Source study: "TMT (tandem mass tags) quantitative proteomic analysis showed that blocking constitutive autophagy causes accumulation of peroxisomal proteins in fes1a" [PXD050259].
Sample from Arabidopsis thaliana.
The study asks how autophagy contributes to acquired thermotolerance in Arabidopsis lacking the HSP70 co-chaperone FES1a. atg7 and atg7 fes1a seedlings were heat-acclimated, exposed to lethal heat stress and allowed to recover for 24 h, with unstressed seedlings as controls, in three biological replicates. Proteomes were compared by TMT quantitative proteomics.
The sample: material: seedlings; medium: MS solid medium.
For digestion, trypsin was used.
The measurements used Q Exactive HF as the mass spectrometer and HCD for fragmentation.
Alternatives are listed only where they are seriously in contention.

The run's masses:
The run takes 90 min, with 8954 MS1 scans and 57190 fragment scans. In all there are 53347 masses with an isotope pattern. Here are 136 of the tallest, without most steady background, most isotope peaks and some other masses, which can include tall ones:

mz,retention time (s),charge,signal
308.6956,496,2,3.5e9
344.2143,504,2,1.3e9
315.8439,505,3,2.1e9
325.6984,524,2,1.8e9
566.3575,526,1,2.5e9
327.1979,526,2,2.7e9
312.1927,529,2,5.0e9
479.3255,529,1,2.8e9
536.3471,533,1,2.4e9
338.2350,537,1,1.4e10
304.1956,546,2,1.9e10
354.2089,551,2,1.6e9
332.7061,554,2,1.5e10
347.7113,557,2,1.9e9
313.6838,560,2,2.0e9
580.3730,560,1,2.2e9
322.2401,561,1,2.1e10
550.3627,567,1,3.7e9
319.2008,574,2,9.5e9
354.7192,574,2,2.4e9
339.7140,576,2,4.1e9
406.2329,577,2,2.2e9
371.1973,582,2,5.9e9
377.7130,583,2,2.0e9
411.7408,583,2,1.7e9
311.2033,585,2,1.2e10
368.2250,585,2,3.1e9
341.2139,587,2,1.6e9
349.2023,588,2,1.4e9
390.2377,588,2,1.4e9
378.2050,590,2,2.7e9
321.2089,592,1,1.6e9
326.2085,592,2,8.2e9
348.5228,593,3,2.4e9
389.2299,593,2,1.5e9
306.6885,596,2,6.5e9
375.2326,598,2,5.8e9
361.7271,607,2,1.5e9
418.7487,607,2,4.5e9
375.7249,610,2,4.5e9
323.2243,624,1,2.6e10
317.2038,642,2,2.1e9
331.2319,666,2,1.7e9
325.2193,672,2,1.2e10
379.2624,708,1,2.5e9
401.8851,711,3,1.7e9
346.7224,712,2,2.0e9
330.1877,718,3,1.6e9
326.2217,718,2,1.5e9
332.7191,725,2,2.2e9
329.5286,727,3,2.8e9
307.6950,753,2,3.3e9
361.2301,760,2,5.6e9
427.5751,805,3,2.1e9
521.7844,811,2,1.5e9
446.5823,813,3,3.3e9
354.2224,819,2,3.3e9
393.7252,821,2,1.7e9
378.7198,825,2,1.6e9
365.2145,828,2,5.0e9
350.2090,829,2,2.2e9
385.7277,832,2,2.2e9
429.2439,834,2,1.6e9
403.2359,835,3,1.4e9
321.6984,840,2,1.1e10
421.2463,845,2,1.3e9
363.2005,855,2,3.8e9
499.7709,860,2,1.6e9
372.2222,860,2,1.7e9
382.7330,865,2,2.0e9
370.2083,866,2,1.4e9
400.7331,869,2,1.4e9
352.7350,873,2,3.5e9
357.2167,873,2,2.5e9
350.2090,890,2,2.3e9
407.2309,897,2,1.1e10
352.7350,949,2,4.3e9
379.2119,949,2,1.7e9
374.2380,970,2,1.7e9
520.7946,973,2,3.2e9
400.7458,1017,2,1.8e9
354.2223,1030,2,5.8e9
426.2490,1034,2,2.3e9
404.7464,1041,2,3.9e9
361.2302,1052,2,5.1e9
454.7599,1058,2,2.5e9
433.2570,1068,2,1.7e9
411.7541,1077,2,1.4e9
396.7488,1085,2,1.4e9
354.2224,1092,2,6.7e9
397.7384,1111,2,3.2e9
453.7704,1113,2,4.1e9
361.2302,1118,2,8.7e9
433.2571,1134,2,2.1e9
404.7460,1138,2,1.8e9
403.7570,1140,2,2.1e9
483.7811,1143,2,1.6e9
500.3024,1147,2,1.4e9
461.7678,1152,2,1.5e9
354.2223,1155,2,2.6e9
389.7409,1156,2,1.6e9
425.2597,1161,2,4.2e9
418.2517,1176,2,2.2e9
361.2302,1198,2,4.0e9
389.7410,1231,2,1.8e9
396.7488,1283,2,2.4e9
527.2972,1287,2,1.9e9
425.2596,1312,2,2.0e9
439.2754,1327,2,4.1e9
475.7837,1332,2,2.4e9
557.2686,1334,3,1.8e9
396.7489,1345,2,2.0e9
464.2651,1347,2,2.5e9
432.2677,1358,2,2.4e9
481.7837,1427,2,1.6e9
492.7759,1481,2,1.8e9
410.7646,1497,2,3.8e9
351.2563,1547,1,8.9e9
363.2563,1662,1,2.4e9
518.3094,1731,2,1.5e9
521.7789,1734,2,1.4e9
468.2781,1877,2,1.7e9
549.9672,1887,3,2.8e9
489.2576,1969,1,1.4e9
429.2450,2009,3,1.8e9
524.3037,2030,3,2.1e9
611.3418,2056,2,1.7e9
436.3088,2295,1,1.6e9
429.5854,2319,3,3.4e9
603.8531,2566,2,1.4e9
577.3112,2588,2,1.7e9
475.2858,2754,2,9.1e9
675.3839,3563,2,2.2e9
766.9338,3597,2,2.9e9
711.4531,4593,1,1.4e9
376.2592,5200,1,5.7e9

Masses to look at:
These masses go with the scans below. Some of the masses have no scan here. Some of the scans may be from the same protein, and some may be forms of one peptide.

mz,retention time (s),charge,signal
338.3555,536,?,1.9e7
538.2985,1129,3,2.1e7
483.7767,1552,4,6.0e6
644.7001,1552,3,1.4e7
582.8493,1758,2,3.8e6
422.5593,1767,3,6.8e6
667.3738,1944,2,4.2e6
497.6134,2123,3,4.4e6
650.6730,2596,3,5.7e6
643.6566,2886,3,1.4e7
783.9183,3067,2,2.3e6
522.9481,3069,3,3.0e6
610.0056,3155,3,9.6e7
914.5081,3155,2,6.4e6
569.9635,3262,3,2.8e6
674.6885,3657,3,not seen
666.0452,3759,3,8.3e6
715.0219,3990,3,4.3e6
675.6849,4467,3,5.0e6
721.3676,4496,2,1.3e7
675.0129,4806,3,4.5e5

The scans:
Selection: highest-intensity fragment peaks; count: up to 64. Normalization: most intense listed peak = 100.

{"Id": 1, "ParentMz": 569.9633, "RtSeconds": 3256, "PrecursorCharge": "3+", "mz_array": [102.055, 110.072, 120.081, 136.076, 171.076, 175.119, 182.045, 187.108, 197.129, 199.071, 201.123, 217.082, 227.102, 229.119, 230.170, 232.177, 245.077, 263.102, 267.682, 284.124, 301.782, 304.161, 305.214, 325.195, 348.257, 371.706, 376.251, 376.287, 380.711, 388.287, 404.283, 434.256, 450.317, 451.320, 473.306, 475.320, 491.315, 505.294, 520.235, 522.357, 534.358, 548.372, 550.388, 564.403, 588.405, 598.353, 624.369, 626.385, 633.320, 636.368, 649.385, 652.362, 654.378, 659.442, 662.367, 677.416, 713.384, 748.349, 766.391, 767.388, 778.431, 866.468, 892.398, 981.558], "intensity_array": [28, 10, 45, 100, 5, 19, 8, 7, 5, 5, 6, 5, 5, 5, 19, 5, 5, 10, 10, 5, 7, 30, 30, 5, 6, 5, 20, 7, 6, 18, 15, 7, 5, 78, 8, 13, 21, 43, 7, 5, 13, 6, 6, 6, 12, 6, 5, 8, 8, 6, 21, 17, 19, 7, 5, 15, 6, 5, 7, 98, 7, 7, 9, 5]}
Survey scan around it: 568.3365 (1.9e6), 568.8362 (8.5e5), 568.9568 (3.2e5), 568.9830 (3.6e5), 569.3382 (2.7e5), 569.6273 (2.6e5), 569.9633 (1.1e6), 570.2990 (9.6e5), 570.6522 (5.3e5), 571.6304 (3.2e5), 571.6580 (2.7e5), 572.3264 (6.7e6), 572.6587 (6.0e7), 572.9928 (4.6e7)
Proposed peptides: {"[+304.2071]-AEFDVEDM[+15.9949]K[+304.2071]": "firm, 99%"}
Annotation:
mz,ion
451.320,y1+
598.353,y2+
713.384,y3+
376.251,b1+
505.294,b2+
652.362,b3+
767.388,b4+
534.358,y2-CH4SO+
649.385,y3-CH4SO+
778.431,y4-CH4SO+
348.257,a1+
624.369,a3+
102.055,Imm-E
120.081,Imm-F
305.214,tag ion
Looks chimeric with: [+304.2071]-VSYYGSDLTDER, 3+, precursor 570.28. Ions: y1+ 175.119, y2+ 304.161, b2+ 491.315, y4+ 520.235, y5+ 633.320, b3+ 654.378, y6+ 748.349, y8+ 892.398

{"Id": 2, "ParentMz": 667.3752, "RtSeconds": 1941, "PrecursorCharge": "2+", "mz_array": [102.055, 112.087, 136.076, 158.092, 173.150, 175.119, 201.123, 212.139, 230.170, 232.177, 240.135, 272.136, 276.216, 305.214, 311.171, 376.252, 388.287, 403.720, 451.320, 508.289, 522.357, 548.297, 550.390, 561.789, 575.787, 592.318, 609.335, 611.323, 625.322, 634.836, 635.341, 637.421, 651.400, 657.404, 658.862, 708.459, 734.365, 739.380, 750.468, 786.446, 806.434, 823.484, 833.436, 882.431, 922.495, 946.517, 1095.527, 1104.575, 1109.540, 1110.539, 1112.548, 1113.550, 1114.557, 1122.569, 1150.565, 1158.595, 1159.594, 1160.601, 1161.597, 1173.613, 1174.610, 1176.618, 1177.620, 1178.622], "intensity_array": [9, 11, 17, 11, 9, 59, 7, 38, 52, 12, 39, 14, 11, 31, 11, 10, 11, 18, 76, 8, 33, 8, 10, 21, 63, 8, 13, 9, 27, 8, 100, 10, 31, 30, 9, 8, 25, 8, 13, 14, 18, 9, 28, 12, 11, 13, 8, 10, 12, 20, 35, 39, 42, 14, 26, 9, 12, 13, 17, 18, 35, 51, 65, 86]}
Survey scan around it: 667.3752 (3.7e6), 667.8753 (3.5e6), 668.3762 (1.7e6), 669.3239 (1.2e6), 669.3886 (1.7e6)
Proposed peptides: {"[+304.2071]-NEEGVIVNR": "good, 90%"}
Annotation:
mz,ion
175.119,y1+
657.404,y6+
786.446,y7+
548.297,b2+
734.365,b4+
833.436,b5+
946.517,b6+
158.092,y1-NH3+
272.136,y2-NH3+
658.862,prec-NH3++
102.055,Imm-E
112.087,Imm-R-NH3
305.214,tag ion

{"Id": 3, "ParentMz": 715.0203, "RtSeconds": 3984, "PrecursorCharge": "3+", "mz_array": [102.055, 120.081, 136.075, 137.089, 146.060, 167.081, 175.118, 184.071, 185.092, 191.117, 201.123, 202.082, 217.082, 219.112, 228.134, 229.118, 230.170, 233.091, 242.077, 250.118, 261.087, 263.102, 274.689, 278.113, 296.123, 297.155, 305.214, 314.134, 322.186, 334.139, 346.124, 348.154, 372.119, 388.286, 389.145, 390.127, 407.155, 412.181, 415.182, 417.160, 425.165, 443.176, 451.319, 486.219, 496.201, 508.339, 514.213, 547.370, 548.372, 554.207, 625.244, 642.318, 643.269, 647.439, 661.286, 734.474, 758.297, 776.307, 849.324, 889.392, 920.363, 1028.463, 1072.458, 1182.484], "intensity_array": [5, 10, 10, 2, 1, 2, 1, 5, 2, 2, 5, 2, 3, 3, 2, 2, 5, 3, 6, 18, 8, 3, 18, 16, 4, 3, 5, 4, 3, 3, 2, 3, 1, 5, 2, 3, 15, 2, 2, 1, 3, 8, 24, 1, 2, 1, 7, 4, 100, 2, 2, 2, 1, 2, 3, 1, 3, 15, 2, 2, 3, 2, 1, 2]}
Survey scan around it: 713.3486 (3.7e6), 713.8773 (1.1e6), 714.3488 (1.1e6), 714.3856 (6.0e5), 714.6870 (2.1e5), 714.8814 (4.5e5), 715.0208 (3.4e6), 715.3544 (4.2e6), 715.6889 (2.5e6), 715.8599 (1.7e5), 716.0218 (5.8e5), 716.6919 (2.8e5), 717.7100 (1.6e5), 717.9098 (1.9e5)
Proposed peptides: {"NYEPSEEAFDINSVPK[+304.2071]": "firm, 99%"}
Annotation:
mz,ion
451.319,y1+
548.372,y2+
274.689,y2++
647.439,y3+
734.474,y4+
278.113,b2+
407.155,b3+
849.324,b7+
920.363,b8+
261.087,b2-NH3+
389.145,b3-H2O+
390.127,b3-NH3+
250.118,a2+
167.081,internal PS-H2O
184.071,internal NS-H2O
185.092,internal PS
191.117,internal AF-CO
201.123,internal DI-CO
202.082,internal NS
217.082,internal SE
219.112,internal AF
228.134,internal IN
229.118,internal DI
263.102,internal FD
296.123,internal EPS-H2O
314.134,internal EPS
334.139,internal AFD
346.124,internal SEE
348.154,internal EAF
417.160,internal SEEA
443.176,internal EPSE
514.213,internal PSEEA
661.286,internal PSEEAF
102.055,Imm-E
120.081,Imm-F
136.075,Imm-Y
305.214,tag ion

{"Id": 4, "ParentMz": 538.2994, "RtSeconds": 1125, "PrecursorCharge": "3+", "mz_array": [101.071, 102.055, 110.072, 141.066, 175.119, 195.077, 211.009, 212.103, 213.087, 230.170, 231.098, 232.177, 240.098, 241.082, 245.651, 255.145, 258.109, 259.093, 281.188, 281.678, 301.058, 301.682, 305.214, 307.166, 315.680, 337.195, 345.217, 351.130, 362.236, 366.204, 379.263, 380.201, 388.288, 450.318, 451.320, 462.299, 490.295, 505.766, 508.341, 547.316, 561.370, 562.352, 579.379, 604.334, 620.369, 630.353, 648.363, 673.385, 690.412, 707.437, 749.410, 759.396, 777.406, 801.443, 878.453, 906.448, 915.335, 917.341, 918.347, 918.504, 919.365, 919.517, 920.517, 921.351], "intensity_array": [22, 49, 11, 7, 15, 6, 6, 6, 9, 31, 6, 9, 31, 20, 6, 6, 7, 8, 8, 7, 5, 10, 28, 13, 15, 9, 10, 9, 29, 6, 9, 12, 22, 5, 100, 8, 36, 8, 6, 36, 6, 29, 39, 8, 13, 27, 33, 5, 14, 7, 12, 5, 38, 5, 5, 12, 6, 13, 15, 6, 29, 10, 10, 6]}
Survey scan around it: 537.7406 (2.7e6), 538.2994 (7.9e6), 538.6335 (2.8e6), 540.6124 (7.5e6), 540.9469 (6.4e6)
Proposed peptides: {"[+304.2071]-GQGTEEQQK[+304.2071]": "firm, 99%"}
Annotation:
mz,ion
451.320,y1+
579.379,y2+
707.437,y3+
362.236,b1+
490.295,b2+
547.316,b3+
648.363,b4+
777.406,b5+
906.448,b6+
561.370,y2-H2O+
562.352,y2-NH3+
281.678,y2-NH3++
690.412,y3-NH3+
630.353,b4-H2O+
759.396,b5-H2O+
462.299,a2+
620.369,a4+
749.410,a5+
878.453,a6+
213.087,internal TE-H2O
231.098,internal TE
240.098,internal EQ-H2O
241.082,internal EE-H2O
258.109,internal EQ
259.093,internal EE
101.071,Imm-Q
102.055,Imm-E
305.214,tag ion

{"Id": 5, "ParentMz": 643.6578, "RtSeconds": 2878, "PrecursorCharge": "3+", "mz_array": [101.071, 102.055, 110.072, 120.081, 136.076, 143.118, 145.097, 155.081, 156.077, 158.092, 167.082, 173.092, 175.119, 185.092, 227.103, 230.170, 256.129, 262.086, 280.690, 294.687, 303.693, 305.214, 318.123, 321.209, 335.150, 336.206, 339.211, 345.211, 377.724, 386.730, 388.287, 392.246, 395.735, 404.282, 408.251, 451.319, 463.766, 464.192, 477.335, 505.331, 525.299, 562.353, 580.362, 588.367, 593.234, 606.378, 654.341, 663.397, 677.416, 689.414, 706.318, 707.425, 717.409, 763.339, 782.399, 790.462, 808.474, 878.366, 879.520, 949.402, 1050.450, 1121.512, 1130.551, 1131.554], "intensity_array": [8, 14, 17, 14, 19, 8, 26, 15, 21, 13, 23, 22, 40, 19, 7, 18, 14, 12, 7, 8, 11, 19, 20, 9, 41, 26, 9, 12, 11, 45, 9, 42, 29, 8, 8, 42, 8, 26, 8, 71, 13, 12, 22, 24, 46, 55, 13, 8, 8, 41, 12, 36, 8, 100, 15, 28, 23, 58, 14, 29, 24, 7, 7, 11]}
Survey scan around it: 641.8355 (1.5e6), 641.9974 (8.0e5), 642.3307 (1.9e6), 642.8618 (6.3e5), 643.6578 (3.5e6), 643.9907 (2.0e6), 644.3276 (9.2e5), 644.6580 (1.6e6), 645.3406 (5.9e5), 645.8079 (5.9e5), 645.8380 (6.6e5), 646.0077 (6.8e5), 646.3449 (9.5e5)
Proposed peptides: {"[+304.2071]-SLTTTATADGIEEC[+57.0215]R": "firm, 99%"}
Annotation:
mz,ion
175.119,y1+
335.150,y2+
464.192,y3+
593.234,y4+
706.318,y5+
763.339,y6+
878.366,y7+
949.402,y8+
1050.450,y9+
392.246,b1+
505.331,b2+
606.378,b3+
707.425,b4+
808.474,b5+
158.092,y1-NH3+
318.123,y2-NH3+
588.367,b3-H2O+
689.414,b4-H2O+
790.462,b5-H2O+
477.335,a2+
145.097,internal TA-CO
155.081,internal TA-H2O
173.092,internal TA
102.055,Imm-E
305.214,tag ion

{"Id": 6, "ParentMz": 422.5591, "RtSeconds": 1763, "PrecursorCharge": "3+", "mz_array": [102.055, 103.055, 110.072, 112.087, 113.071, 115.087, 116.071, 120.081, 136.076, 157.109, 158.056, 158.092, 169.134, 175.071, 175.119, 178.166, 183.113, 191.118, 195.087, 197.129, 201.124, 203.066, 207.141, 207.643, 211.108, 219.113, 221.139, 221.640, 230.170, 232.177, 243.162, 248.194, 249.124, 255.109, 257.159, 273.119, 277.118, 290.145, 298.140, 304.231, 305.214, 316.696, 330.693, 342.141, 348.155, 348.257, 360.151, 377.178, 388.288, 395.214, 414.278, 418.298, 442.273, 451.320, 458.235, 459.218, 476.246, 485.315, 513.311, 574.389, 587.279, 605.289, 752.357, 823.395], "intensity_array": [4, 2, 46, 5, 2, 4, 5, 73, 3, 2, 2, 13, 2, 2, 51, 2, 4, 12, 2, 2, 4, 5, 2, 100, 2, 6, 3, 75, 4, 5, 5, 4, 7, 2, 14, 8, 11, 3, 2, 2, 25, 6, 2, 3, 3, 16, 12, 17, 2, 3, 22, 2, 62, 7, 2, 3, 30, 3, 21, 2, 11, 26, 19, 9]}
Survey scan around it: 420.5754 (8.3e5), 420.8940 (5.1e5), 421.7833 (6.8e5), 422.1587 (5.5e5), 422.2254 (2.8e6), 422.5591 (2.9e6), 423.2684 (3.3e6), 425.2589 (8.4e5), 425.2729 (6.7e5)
Proposed peptides: {"[+304.2071]-HAFEVSDR as its M+1 isotope": "firm, 99%"}
Annotation:
mz,ion
175.119,y1+
290.145,y2+
377.178,y3+
476.246,y4+
605.289,y5+
752.357,y6+
823.395,y7+
442.273,b1+
221.640,b1++
513.311,b2+
257.159,b2++
330.693,b3++
395.214,b4++
157.109,y1-H2O+
158.092,y1-NH3+
273.119,y2-NH3+
360.151,y3-NH3+
458.235,y4-H2O+
459.218,y4-NH3+
587.279,y5-H2O+
414.278,a1+
485.315,a2+
175.071,internal SD-CO
191.118,internal AF-CO
203.066,internal SD
219.113,internal AF
249.124,internal FE-CO
277.118,internal FE
348.155,internal AFE
102.055,Imm-E
110.072,Imm-H
112.087,Imm-R-NH3
120.081,Imm-F
305.214,tag ion

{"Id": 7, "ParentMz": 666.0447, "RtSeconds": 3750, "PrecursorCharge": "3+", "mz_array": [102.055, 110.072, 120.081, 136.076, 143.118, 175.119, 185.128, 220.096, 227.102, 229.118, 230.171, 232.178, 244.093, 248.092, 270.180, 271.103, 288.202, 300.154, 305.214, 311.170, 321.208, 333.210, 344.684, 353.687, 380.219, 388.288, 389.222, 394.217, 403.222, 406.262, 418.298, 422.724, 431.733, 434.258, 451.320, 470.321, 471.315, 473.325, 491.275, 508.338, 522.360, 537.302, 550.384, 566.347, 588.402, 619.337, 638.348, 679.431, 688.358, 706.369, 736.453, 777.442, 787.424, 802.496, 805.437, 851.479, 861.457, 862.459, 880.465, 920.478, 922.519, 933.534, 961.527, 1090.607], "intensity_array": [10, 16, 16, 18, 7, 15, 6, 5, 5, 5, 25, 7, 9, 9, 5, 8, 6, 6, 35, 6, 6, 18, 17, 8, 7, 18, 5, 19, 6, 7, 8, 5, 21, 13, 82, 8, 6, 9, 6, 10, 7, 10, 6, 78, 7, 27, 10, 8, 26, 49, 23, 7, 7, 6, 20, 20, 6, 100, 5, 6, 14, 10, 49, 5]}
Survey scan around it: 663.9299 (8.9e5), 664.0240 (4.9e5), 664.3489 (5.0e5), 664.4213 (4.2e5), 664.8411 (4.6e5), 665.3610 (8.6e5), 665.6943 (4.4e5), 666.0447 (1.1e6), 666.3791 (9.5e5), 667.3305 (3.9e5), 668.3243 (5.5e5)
Proposed peptides: {"[+304.2071]-EGQSVGVIADGIDK[+304.2071]": "firm, 99%"}
Annotation:
mz,ion
451.320,y1+
566.347,y2+
679.431,y3+
736.453,y4+
851.479,y5+
922.519,y6+
434.258,b1+
491.275,b2+
619.337,b3+
706.369,b4+
805.437,b5+
862.459,b6+
961.527,b7+
688.358,b4-H2O+
787.424,b5-H2O+
406.262,a1+
777.442,a5+
933.534,a7+
185.128,internal IA
229.118,internal ID
244.093,internal ADG
270.180,internal GVI
300.154,internal IAD
102.055,Imm-E
305.214,tag ion

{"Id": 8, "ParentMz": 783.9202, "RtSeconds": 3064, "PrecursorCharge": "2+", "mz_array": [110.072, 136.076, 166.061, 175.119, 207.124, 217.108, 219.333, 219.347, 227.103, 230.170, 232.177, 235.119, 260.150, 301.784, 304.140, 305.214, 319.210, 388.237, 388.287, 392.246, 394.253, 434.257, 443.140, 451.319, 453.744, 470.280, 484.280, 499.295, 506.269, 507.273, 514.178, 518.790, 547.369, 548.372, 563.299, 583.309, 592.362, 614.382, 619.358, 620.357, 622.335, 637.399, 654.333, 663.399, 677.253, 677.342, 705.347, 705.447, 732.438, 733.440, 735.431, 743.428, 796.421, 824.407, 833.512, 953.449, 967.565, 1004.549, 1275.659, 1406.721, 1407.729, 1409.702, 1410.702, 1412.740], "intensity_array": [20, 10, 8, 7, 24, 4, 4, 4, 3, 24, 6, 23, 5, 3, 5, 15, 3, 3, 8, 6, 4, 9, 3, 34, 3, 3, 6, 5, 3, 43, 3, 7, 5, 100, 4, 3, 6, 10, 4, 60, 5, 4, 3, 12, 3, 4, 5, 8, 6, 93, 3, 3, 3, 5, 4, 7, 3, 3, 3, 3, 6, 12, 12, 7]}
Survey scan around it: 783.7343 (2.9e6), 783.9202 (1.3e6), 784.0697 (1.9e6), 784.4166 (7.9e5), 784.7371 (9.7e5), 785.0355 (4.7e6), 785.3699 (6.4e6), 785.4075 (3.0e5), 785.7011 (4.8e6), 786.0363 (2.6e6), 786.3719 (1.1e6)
Proposed peptides: {"[+304.2071]-EEGGFEYK[+304.2071]": "good, 90%"}
Annotation:
mz,ion
451.319,y1+
614.382,y2+
743.428,y3+
434.257,b1+
563.299,b2+
677.342,b4+
824.407,b5+
953.449,b6+
796.421,a5+
136.076,Imm-Y
305.214,tag ion

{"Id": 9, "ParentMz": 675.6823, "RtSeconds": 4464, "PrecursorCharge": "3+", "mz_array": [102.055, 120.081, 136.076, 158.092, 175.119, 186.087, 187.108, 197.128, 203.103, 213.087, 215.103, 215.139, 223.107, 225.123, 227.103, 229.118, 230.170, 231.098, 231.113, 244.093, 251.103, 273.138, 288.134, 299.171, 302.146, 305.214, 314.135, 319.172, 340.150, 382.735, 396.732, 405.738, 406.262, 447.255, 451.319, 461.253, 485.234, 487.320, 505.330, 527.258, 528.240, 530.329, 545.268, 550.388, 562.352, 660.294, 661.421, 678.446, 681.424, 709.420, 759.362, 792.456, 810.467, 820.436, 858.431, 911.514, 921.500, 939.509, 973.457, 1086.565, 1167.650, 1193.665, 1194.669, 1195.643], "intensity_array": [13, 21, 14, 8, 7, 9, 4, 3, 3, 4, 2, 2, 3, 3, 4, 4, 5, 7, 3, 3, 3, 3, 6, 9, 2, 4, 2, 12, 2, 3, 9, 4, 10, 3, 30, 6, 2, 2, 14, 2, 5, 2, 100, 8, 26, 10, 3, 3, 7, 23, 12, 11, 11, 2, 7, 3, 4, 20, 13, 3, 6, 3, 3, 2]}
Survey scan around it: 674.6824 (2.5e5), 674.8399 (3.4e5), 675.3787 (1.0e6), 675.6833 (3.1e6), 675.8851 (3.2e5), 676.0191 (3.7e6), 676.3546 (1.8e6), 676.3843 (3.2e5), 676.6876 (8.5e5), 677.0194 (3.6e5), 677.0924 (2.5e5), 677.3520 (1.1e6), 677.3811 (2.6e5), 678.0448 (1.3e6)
Proposed peptides: {"[+304.2071]-TVGFTEIDVVDPESGR": "good, 90%"}
Annotation:
mz,ion
175.119,y1+
319.172,y3+
545.268,y5+
273.138,y5++
660.294,y6+
759.362,y7+
858.431,y8+
973.457,y9+
406.262,b1+
505.330,b2+
562.352,b3+
709.420,b4+
810.467,b5+
939.509,b6+
158.092,y1-NH3+
302.146,y3-NH3+
527.258,y5-H2O+
528.240,y5-NH3+
487.320,b2-H2O+
792.456,b5-H2O+
921.500,b6-H2O+
681.424,a4+
911.514,a6+
187.108,internal DV-CO
203.103,internal TE-CO
213.087,internal DP
215.103,internal DV
227.103,internal PE
229.118,internal ID
231.098,internal TE
314.135,internal PES
102.055,Imm-E
120.081,Imm-F
305.214,tag ion

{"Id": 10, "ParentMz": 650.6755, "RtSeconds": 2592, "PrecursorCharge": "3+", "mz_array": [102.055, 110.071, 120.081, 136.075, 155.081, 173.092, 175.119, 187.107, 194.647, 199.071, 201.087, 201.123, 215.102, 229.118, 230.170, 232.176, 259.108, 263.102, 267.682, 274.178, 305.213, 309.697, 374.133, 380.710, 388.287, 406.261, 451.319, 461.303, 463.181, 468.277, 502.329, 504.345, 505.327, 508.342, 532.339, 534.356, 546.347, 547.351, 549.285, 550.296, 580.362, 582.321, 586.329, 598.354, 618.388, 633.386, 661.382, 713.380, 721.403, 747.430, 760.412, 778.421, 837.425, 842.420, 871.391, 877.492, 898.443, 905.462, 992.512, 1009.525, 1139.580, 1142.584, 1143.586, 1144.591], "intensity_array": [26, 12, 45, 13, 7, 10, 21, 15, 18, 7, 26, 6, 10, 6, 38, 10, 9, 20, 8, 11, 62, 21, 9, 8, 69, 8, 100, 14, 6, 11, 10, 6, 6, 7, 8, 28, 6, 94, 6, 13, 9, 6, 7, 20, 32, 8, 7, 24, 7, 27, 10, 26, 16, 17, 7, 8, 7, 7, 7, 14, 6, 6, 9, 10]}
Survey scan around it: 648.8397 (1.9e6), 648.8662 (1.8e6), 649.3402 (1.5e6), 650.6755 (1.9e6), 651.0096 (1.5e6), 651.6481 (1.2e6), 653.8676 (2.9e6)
Relative to scan 1, the neutral mass is about 242.14 Da heavier. The peaks in common include that scan's y1+, y2+ and y3+. Shifted by that mass: that scan's b1+ to 618.388 (b3+ here), b2+ to 747.430 (b4+ here), b4+ to 1009.525 (b6+ here).
Proposed peptides: {"NK[+304.2071]AEFDVEDM[+15.9949]K[+304.2071]": "firm, 99%"}
Annotation:
mz,ion
451.319,y1+
598.354,y2+
713.380,y3+
842.420,y4+
547.351,b2+
274.178,b2++
618.388,b3+
309.697,b3++
747.430,b4+
1009.525,b6+
534.356,y2-CH4SO+
778.421,y4-CH4SO+
877.492,y5-CH4SO+
1139.580,y7-CH4SO+
463.181,internal AEFD
633.386,internal K[+304.2071]AE
102.055,Imm-E
120.081,Imm-F
305.213,tag ion

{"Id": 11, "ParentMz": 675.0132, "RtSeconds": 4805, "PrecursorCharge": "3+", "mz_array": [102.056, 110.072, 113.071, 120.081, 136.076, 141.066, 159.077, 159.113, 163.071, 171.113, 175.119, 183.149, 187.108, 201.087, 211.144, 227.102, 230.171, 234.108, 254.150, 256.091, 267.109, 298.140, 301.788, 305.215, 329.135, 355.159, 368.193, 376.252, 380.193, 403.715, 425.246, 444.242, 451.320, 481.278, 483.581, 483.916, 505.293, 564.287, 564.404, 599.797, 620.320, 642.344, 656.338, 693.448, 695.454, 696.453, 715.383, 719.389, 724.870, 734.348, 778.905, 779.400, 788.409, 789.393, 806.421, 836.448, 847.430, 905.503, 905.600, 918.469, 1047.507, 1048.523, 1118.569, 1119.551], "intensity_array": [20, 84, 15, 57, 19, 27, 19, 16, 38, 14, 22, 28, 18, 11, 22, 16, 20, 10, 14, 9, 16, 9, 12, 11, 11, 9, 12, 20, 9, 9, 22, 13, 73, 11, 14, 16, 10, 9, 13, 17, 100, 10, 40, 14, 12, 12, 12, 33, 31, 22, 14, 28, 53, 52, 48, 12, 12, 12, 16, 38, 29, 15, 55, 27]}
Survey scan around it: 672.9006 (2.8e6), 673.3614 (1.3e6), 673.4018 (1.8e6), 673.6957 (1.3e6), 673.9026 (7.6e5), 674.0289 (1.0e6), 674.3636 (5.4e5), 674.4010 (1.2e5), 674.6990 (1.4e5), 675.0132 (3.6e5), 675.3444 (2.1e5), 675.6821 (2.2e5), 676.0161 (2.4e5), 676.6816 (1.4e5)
Proposed peptides: not identified

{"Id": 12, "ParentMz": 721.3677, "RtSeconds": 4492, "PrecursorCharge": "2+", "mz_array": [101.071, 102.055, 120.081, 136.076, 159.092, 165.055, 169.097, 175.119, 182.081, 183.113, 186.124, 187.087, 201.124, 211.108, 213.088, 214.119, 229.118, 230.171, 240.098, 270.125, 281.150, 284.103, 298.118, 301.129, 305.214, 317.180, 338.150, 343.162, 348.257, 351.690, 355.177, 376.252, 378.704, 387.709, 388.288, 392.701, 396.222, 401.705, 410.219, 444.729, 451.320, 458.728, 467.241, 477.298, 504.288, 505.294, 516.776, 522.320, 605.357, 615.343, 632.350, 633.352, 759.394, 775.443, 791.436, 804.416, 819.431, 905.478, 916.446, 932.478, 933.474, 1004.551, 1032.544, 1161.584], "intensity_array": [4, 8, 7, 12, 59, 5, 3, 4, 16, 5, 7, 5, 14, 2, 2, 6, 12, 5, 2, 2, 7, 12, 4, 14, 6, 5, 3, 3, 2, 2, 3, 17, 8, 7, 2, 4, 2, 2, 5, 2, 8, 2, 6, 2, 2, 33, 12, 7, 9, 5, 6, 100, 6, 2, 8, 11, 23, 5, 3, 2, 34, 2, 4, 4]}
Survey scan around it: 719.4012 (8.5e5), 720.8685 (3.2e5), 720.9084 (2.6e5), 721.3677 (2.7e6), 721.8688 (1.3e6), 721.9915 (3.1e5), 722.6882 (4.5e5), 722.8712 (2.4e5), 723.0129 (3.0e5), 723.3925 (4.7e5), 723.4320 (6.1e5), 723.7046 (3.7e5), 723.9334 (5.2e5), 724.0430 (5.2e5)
Proposed peptides: {"[+304.2071]-AEQWNVEVY": "firm, 99%"}
Annotation:
mz,ion
182.081,y1+
281.150,y2+
376.252,b1+
505.294,b2+
633.352,b3+
819.431,b4+
933.474,b5+
1032.544,b6+
1161.584,b7+
615.343,b3-H2O+
916.446,b5-NH3+
348.257,a1+
477.298,a2+
605.357,a3+
791.436,a4+
905.478,a5+
1004.551,a6+
186.124,internal NV-CO
201.124,internal VE-CO
211.108,internal VE-H2O
214.119,internal NV
229.118,internal VE
301.129,internal WN
343.162,internal NVE
101.071,Imm-Q
102.055,Imm-E
136.076,Imm-Y
159.092,Imm-W
305.214,tag ion

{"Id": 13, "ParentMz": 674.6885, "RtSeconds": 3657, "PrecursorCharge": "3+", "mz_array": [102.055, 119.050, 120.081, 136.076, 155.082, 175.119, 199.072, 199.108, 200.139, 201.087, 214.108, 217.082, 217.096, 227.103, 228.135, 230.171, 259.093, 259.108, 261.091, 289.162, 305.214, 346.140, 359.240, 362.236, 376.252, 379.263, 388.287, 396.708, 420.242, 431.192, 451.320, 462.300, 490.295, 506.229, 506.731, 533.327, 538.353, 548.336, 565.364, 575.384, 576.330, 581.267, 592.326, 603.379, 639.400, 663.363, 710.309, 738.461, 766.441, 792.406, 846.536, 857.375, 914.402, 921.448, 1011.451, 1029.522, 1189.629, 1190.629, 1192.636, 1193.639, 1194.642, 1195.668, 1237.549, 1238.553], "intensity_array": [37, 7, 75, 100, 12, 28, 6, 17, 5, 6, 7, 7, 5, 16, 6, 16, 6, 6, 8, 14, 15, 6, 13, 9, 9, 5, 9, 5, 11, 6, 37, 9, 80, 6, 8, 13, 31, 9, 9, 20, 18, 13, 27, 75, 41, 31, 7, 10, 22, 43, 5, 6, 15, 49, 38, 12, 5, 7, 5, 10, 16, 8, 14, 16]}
Proposed peptides: {"[+304.2071]-ASEAEEFSEVTSK[+304.2071]": "firm, 99%"}
Annotation:
mz,ion
451.320,y1+
538.353,y2+
639.400,y3+
738.461,y4+
376.252,b1+
592.326,b3+
663.363,b4+
792.406,b5+
921.448,b6+
102.055,Imm-E
120.081,Imm-F
305.214,tag ion

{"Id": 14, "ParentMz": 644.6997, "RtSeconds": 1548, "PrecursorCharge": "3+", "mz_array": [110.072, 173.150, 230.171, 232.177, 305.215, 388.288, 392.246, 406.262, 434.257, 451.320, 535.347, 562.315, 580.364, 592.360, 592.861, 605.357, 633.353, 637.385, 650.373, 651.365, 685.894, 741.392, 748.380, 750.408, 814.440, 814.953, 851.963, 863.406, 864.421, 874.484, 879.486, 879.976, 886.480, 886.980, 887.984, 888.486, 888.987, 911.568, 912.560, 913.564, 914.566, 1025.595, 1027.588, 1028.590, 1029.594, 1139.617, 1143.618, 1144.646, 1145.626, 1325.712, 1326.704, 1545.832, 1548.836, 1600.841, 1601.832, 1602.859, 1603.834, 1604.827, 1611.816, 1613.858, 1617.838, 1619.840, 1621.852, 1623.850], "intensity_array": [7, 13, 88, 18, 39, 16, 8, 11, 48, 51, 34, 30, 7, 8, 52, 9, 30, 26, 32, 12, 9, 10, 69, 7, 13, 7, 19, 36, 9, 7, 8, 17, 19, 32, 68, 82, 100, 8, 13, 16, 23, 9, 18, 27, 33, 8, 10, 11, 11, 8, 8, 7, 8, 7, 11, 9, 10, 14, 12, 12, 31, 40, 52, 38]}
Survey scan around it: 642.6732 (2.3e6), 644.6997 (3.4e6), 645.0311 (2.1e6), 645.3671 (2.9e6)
Proposed peptides: {"[+304.2071]-EQAN[+0.9840]DK[+304.2071]GEK[+304.2071]": "firm, 99%"}
Annotation:
mz,ion
451.320,y1+
580.364,y2+
637.385,y3+
535.347,y4++
592.861,y5++
650.373,y6++
685.894,y7++
434.257,b1+
562.315,b2+
633.353,b3+
748.380,b4+
863.406,b5+
741.392,b8++
406.262,a1+
605.357,a3+
305.215,tag ion

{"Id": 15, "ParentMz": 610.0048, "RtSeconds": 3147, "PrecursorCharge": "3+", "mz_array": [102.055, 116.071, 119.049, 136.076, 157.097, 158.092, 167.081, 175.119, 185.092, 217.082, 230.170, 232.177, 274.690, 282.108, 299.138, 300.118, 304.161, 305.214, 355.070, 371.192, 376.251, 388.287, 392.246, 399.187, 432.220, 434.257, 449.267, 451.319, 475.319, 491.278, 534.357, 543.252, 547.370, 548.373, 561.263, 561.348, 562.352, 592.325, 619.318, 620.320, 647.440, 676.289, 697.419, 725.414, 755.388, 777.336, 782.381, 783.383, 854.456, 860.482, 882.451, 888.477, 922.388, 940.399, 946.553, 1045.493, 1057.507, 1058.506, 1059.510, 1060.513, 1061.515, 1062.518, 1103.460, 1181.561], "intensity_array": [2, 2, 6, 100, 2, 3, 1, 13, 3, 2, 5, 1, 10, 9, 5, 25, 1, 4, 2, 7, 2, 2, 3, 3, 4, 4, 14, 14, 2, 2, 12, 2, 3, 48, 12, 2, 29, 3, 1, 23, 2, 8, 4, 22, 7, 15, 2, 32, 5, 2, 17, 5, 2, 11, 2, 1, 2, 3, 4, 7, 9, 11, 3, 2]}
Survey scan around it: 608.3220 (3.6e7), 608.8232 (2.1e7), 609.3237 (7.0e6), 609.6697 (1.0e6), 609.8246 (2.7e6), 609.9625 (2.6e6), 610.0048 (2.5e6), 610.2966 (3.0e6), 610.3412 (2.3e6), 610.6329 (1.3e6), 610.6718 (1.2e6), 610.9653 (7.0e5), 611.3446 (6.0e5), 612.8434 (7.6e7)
Proposed peptides: {"[+304.2071]-EGEYVPSDVPK[+304.2071]": "firm, 99%"}
Annotation:
mz,ion
451.319,y1+
548.373,y2+
274.690,y2++
647.440,y3+
946.553,y6+
434.257,b1+
491.278,b2+
620.320,b3+
783.383,b4+
882.451,b5+
1181.561,b8+
592.325,a3+
755.388,a4+
854.456,a5+
157.097,internal PS-CO
167.081,internal PS-H2O
185.092,internal PS
282.108,internal PSD-H2O
300.118,internal PSD
399.187,internal VPSD
102.055,Imm-E
136.076,Imm-Y
305.214,tag ion
Looks chimeric with: [+304.2071]-SGIYYYTDEQER, 3+, precursor 609.96. Ions: y1+ 175.119, y2+ 304.161, y3+ 432.220, b2+ 449.267, y4+ 561.263, b3+ 562.352, y5+ 676.289, b4+ 725.414, y6+ 777.336, b5+ 888.477, y7+ 940.399, y8+ 1103.460

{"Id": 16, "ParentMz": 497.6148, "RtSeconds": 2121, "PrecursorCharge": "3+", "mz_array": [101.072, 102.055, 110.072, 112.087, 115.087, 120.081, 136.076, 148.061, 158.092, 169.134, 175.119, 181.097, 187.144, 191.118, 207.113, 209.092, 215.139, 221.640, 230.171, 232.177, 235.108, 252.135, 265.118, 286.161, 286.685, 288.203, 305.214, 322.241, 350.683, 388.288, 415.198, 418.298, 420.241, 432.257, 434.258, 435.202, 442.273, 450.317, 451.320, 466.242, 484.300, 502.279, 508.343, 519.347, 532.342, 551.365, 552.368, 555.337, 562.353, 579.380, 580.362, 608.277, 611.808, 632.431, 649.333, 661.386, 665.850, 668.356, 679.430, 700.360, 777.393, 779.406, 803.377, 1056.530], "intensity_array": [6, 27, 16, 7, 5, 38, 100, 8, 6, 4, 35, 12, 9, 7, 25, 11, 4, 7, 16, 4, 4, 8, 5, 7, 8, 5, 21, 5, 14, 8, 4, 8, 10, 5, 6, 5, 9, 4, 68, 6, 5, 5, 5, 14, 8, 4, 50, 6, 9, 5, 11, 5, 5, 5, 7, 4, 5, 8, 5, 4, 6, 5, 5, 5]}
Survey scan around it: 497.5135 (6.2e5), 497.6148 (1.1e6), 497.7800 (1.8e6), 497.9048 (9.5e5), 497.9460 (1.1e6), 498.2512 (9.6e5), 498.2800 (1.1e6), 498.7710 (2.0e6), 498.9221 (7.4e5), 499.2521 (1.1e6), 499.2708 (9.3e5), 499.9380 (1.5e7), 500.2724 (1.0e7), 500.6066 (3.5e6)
Proposed peptides: {"[+304.2071]-LNEEEAGRLR": "good, 90%"}
Annotation:
mz,ion
175.119,y1+
288.203,y2+
286.685,y5++
418.298,b1+
532.342,b2+
661.386,b3+
158.092,y1-NH3+
484.300,y4-NH3+
555.337,y5-NH3+
102.055,Imm-E
112.087,Imm-R-NH3
305.214,tag ion

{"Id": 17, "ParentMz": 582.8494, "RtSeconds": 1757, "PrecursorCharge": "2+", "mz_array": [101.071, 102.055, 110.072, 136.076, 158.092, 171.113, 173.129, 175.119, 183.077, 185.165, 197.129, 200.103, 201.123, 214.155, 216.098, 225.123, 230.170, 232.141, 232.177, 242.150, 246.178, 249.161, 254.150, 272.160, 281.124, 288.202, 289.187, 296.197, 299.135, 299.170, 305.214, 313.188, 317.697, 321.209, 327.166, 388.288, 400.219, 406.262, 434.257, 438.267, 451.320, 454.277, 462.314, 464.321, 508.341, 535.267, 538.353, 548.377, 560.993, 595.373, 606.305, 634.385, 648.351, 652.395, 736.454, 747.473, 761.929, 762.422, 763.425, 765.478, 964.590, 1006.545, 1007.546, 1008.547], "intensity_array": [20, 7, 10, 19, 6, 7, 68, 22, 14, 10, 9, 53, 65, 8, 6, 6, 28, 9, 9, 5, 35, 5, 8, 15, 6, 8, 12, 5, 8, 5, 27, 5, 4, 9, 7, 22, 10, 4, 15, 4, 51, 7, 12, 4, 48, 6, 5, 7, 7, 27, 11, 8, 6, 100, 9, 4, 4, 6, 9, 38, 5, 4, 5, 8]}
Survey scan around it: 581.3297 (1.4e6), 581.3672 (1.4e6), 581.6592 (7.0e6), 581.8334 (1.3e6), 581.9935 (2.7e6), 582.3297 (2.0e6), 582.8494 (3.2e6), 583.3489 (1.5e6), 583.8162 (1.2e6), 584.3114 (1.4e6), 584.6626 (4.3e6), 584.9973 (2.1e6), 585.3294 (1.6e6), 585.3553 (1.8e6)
Proposed peptides: {"TVAQLGSGK[+304.2071]": "firm, 99%"}
Annotation:
mz,ion
451.320,y1+
508.341,y2+
595.373,y3+
652.395,y4+
765.478,y5+
201.123,b2+
272.160,b3+
400.219,b4+
634.385,y4-H2O+
317.697,y4-H2O++
747.473,y5-H2O+
438.267,y6-H2O++
254.150,b3-H2O+
173.129,a2+
171.113,internal VA
200.103,internal AQ
214.155,internal QL-CO
242.150,internal QL
299.170,internal VAQ
313.188,internal AQL
101.071,Imm-Q
305.214,tag ion

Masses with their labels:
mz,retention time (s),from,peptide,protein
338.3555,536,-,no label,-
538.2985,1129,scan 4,[+304.2071]-GQGTEEQQK[+304.2071],ACX1
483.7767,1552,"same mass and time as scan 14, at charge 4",[+304.2071]-EQAN[+0.9840]DK[+304.2071]GEK[+304.2071],LFNR2
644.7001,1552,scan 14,[+304.2071]-EQAN[+0.9840]DK[+304.2071]GEK[+304.2071],LFNR2
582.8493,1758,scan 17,TVAQLGSGK[+304.2071],ACX1
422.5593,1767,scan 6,[+304.2071]-HAFEVSDR as its M+1 isotope,ACX1
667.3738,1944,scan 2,[+304.2071]-NEEGVIVNR,LFNR2
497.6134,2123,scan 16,[+304.2071]-LNEEEAGRLR,ACX1
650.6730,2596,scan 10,NK[+304.2071]AEFDVEDM[+15.9949]K[+304.2071],ACX1
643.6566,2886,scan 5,[+304.2071]-SLTTTATADGIEEC[+57.0215]R,ACX1
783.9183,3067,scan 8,[+304.2071]-EEGGFEYK[+304.2071],At4g34450
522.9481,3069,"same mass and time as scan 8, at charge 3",[+304.2071]-EEGGFEYK[+304.2071],At4g34450
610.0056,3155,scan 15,[+304.2071]-EGEYVPSDVPK[+304.2071],ACX1
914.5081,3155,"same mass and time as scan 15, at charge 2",[+304.2071]-EGEYVPSDVPK[+304.2071],ACX1
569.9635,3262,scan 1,[+304.2071]-AEFDVEDM[+15.9949]K[+304.2071],ACX1
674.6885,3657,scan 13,[+304.2071]-ASEAEEFSEVTSK[+304.2071],At4g34450
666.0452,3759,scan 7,[+304.2071]-EGQSVGVIADGIDK[+304.2071],LFNR2
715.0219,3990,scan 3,NYEPSEEAFDINSVPK[+304.2071],At4g34450
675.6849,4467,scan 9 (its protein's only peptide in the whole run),[+304.2071]-TVGFTEIDVVDPESGR,AAE5 (rests on one peptide)
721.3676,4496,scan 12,[+304.2071]-AEQWNVEVY,LFNR2
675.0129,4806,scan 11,no label,-

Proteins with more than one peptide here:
- Scans 1, 4, 5, 6, 10, 15, 16 and 17: 8 peptides of Peroxisomal acyl-coenzyme A oxidase 1 (ACX1, O65202). These scans cover residues 12-22, 30-37, 81-90, 112-120, 264-274, 382-396 and 441-449 of its 664 residues.
- Scans 2, 7, 12 and 14: 4 peptides of Ferredoxin--NADP reductase, leaf isozyme 2, chloroplastic (LFNR2, Q8W493). These scans cover residues 78-86, 127-140, 291-299 and 361-369 of its 369 residues.
- Scans 3, 8 and 13: 3 peptides of Coatomer subunit gamma (At4g34450, Q0WW26). These scans cover residues 412-419, 573-588 and 691-703 of its 886 residues.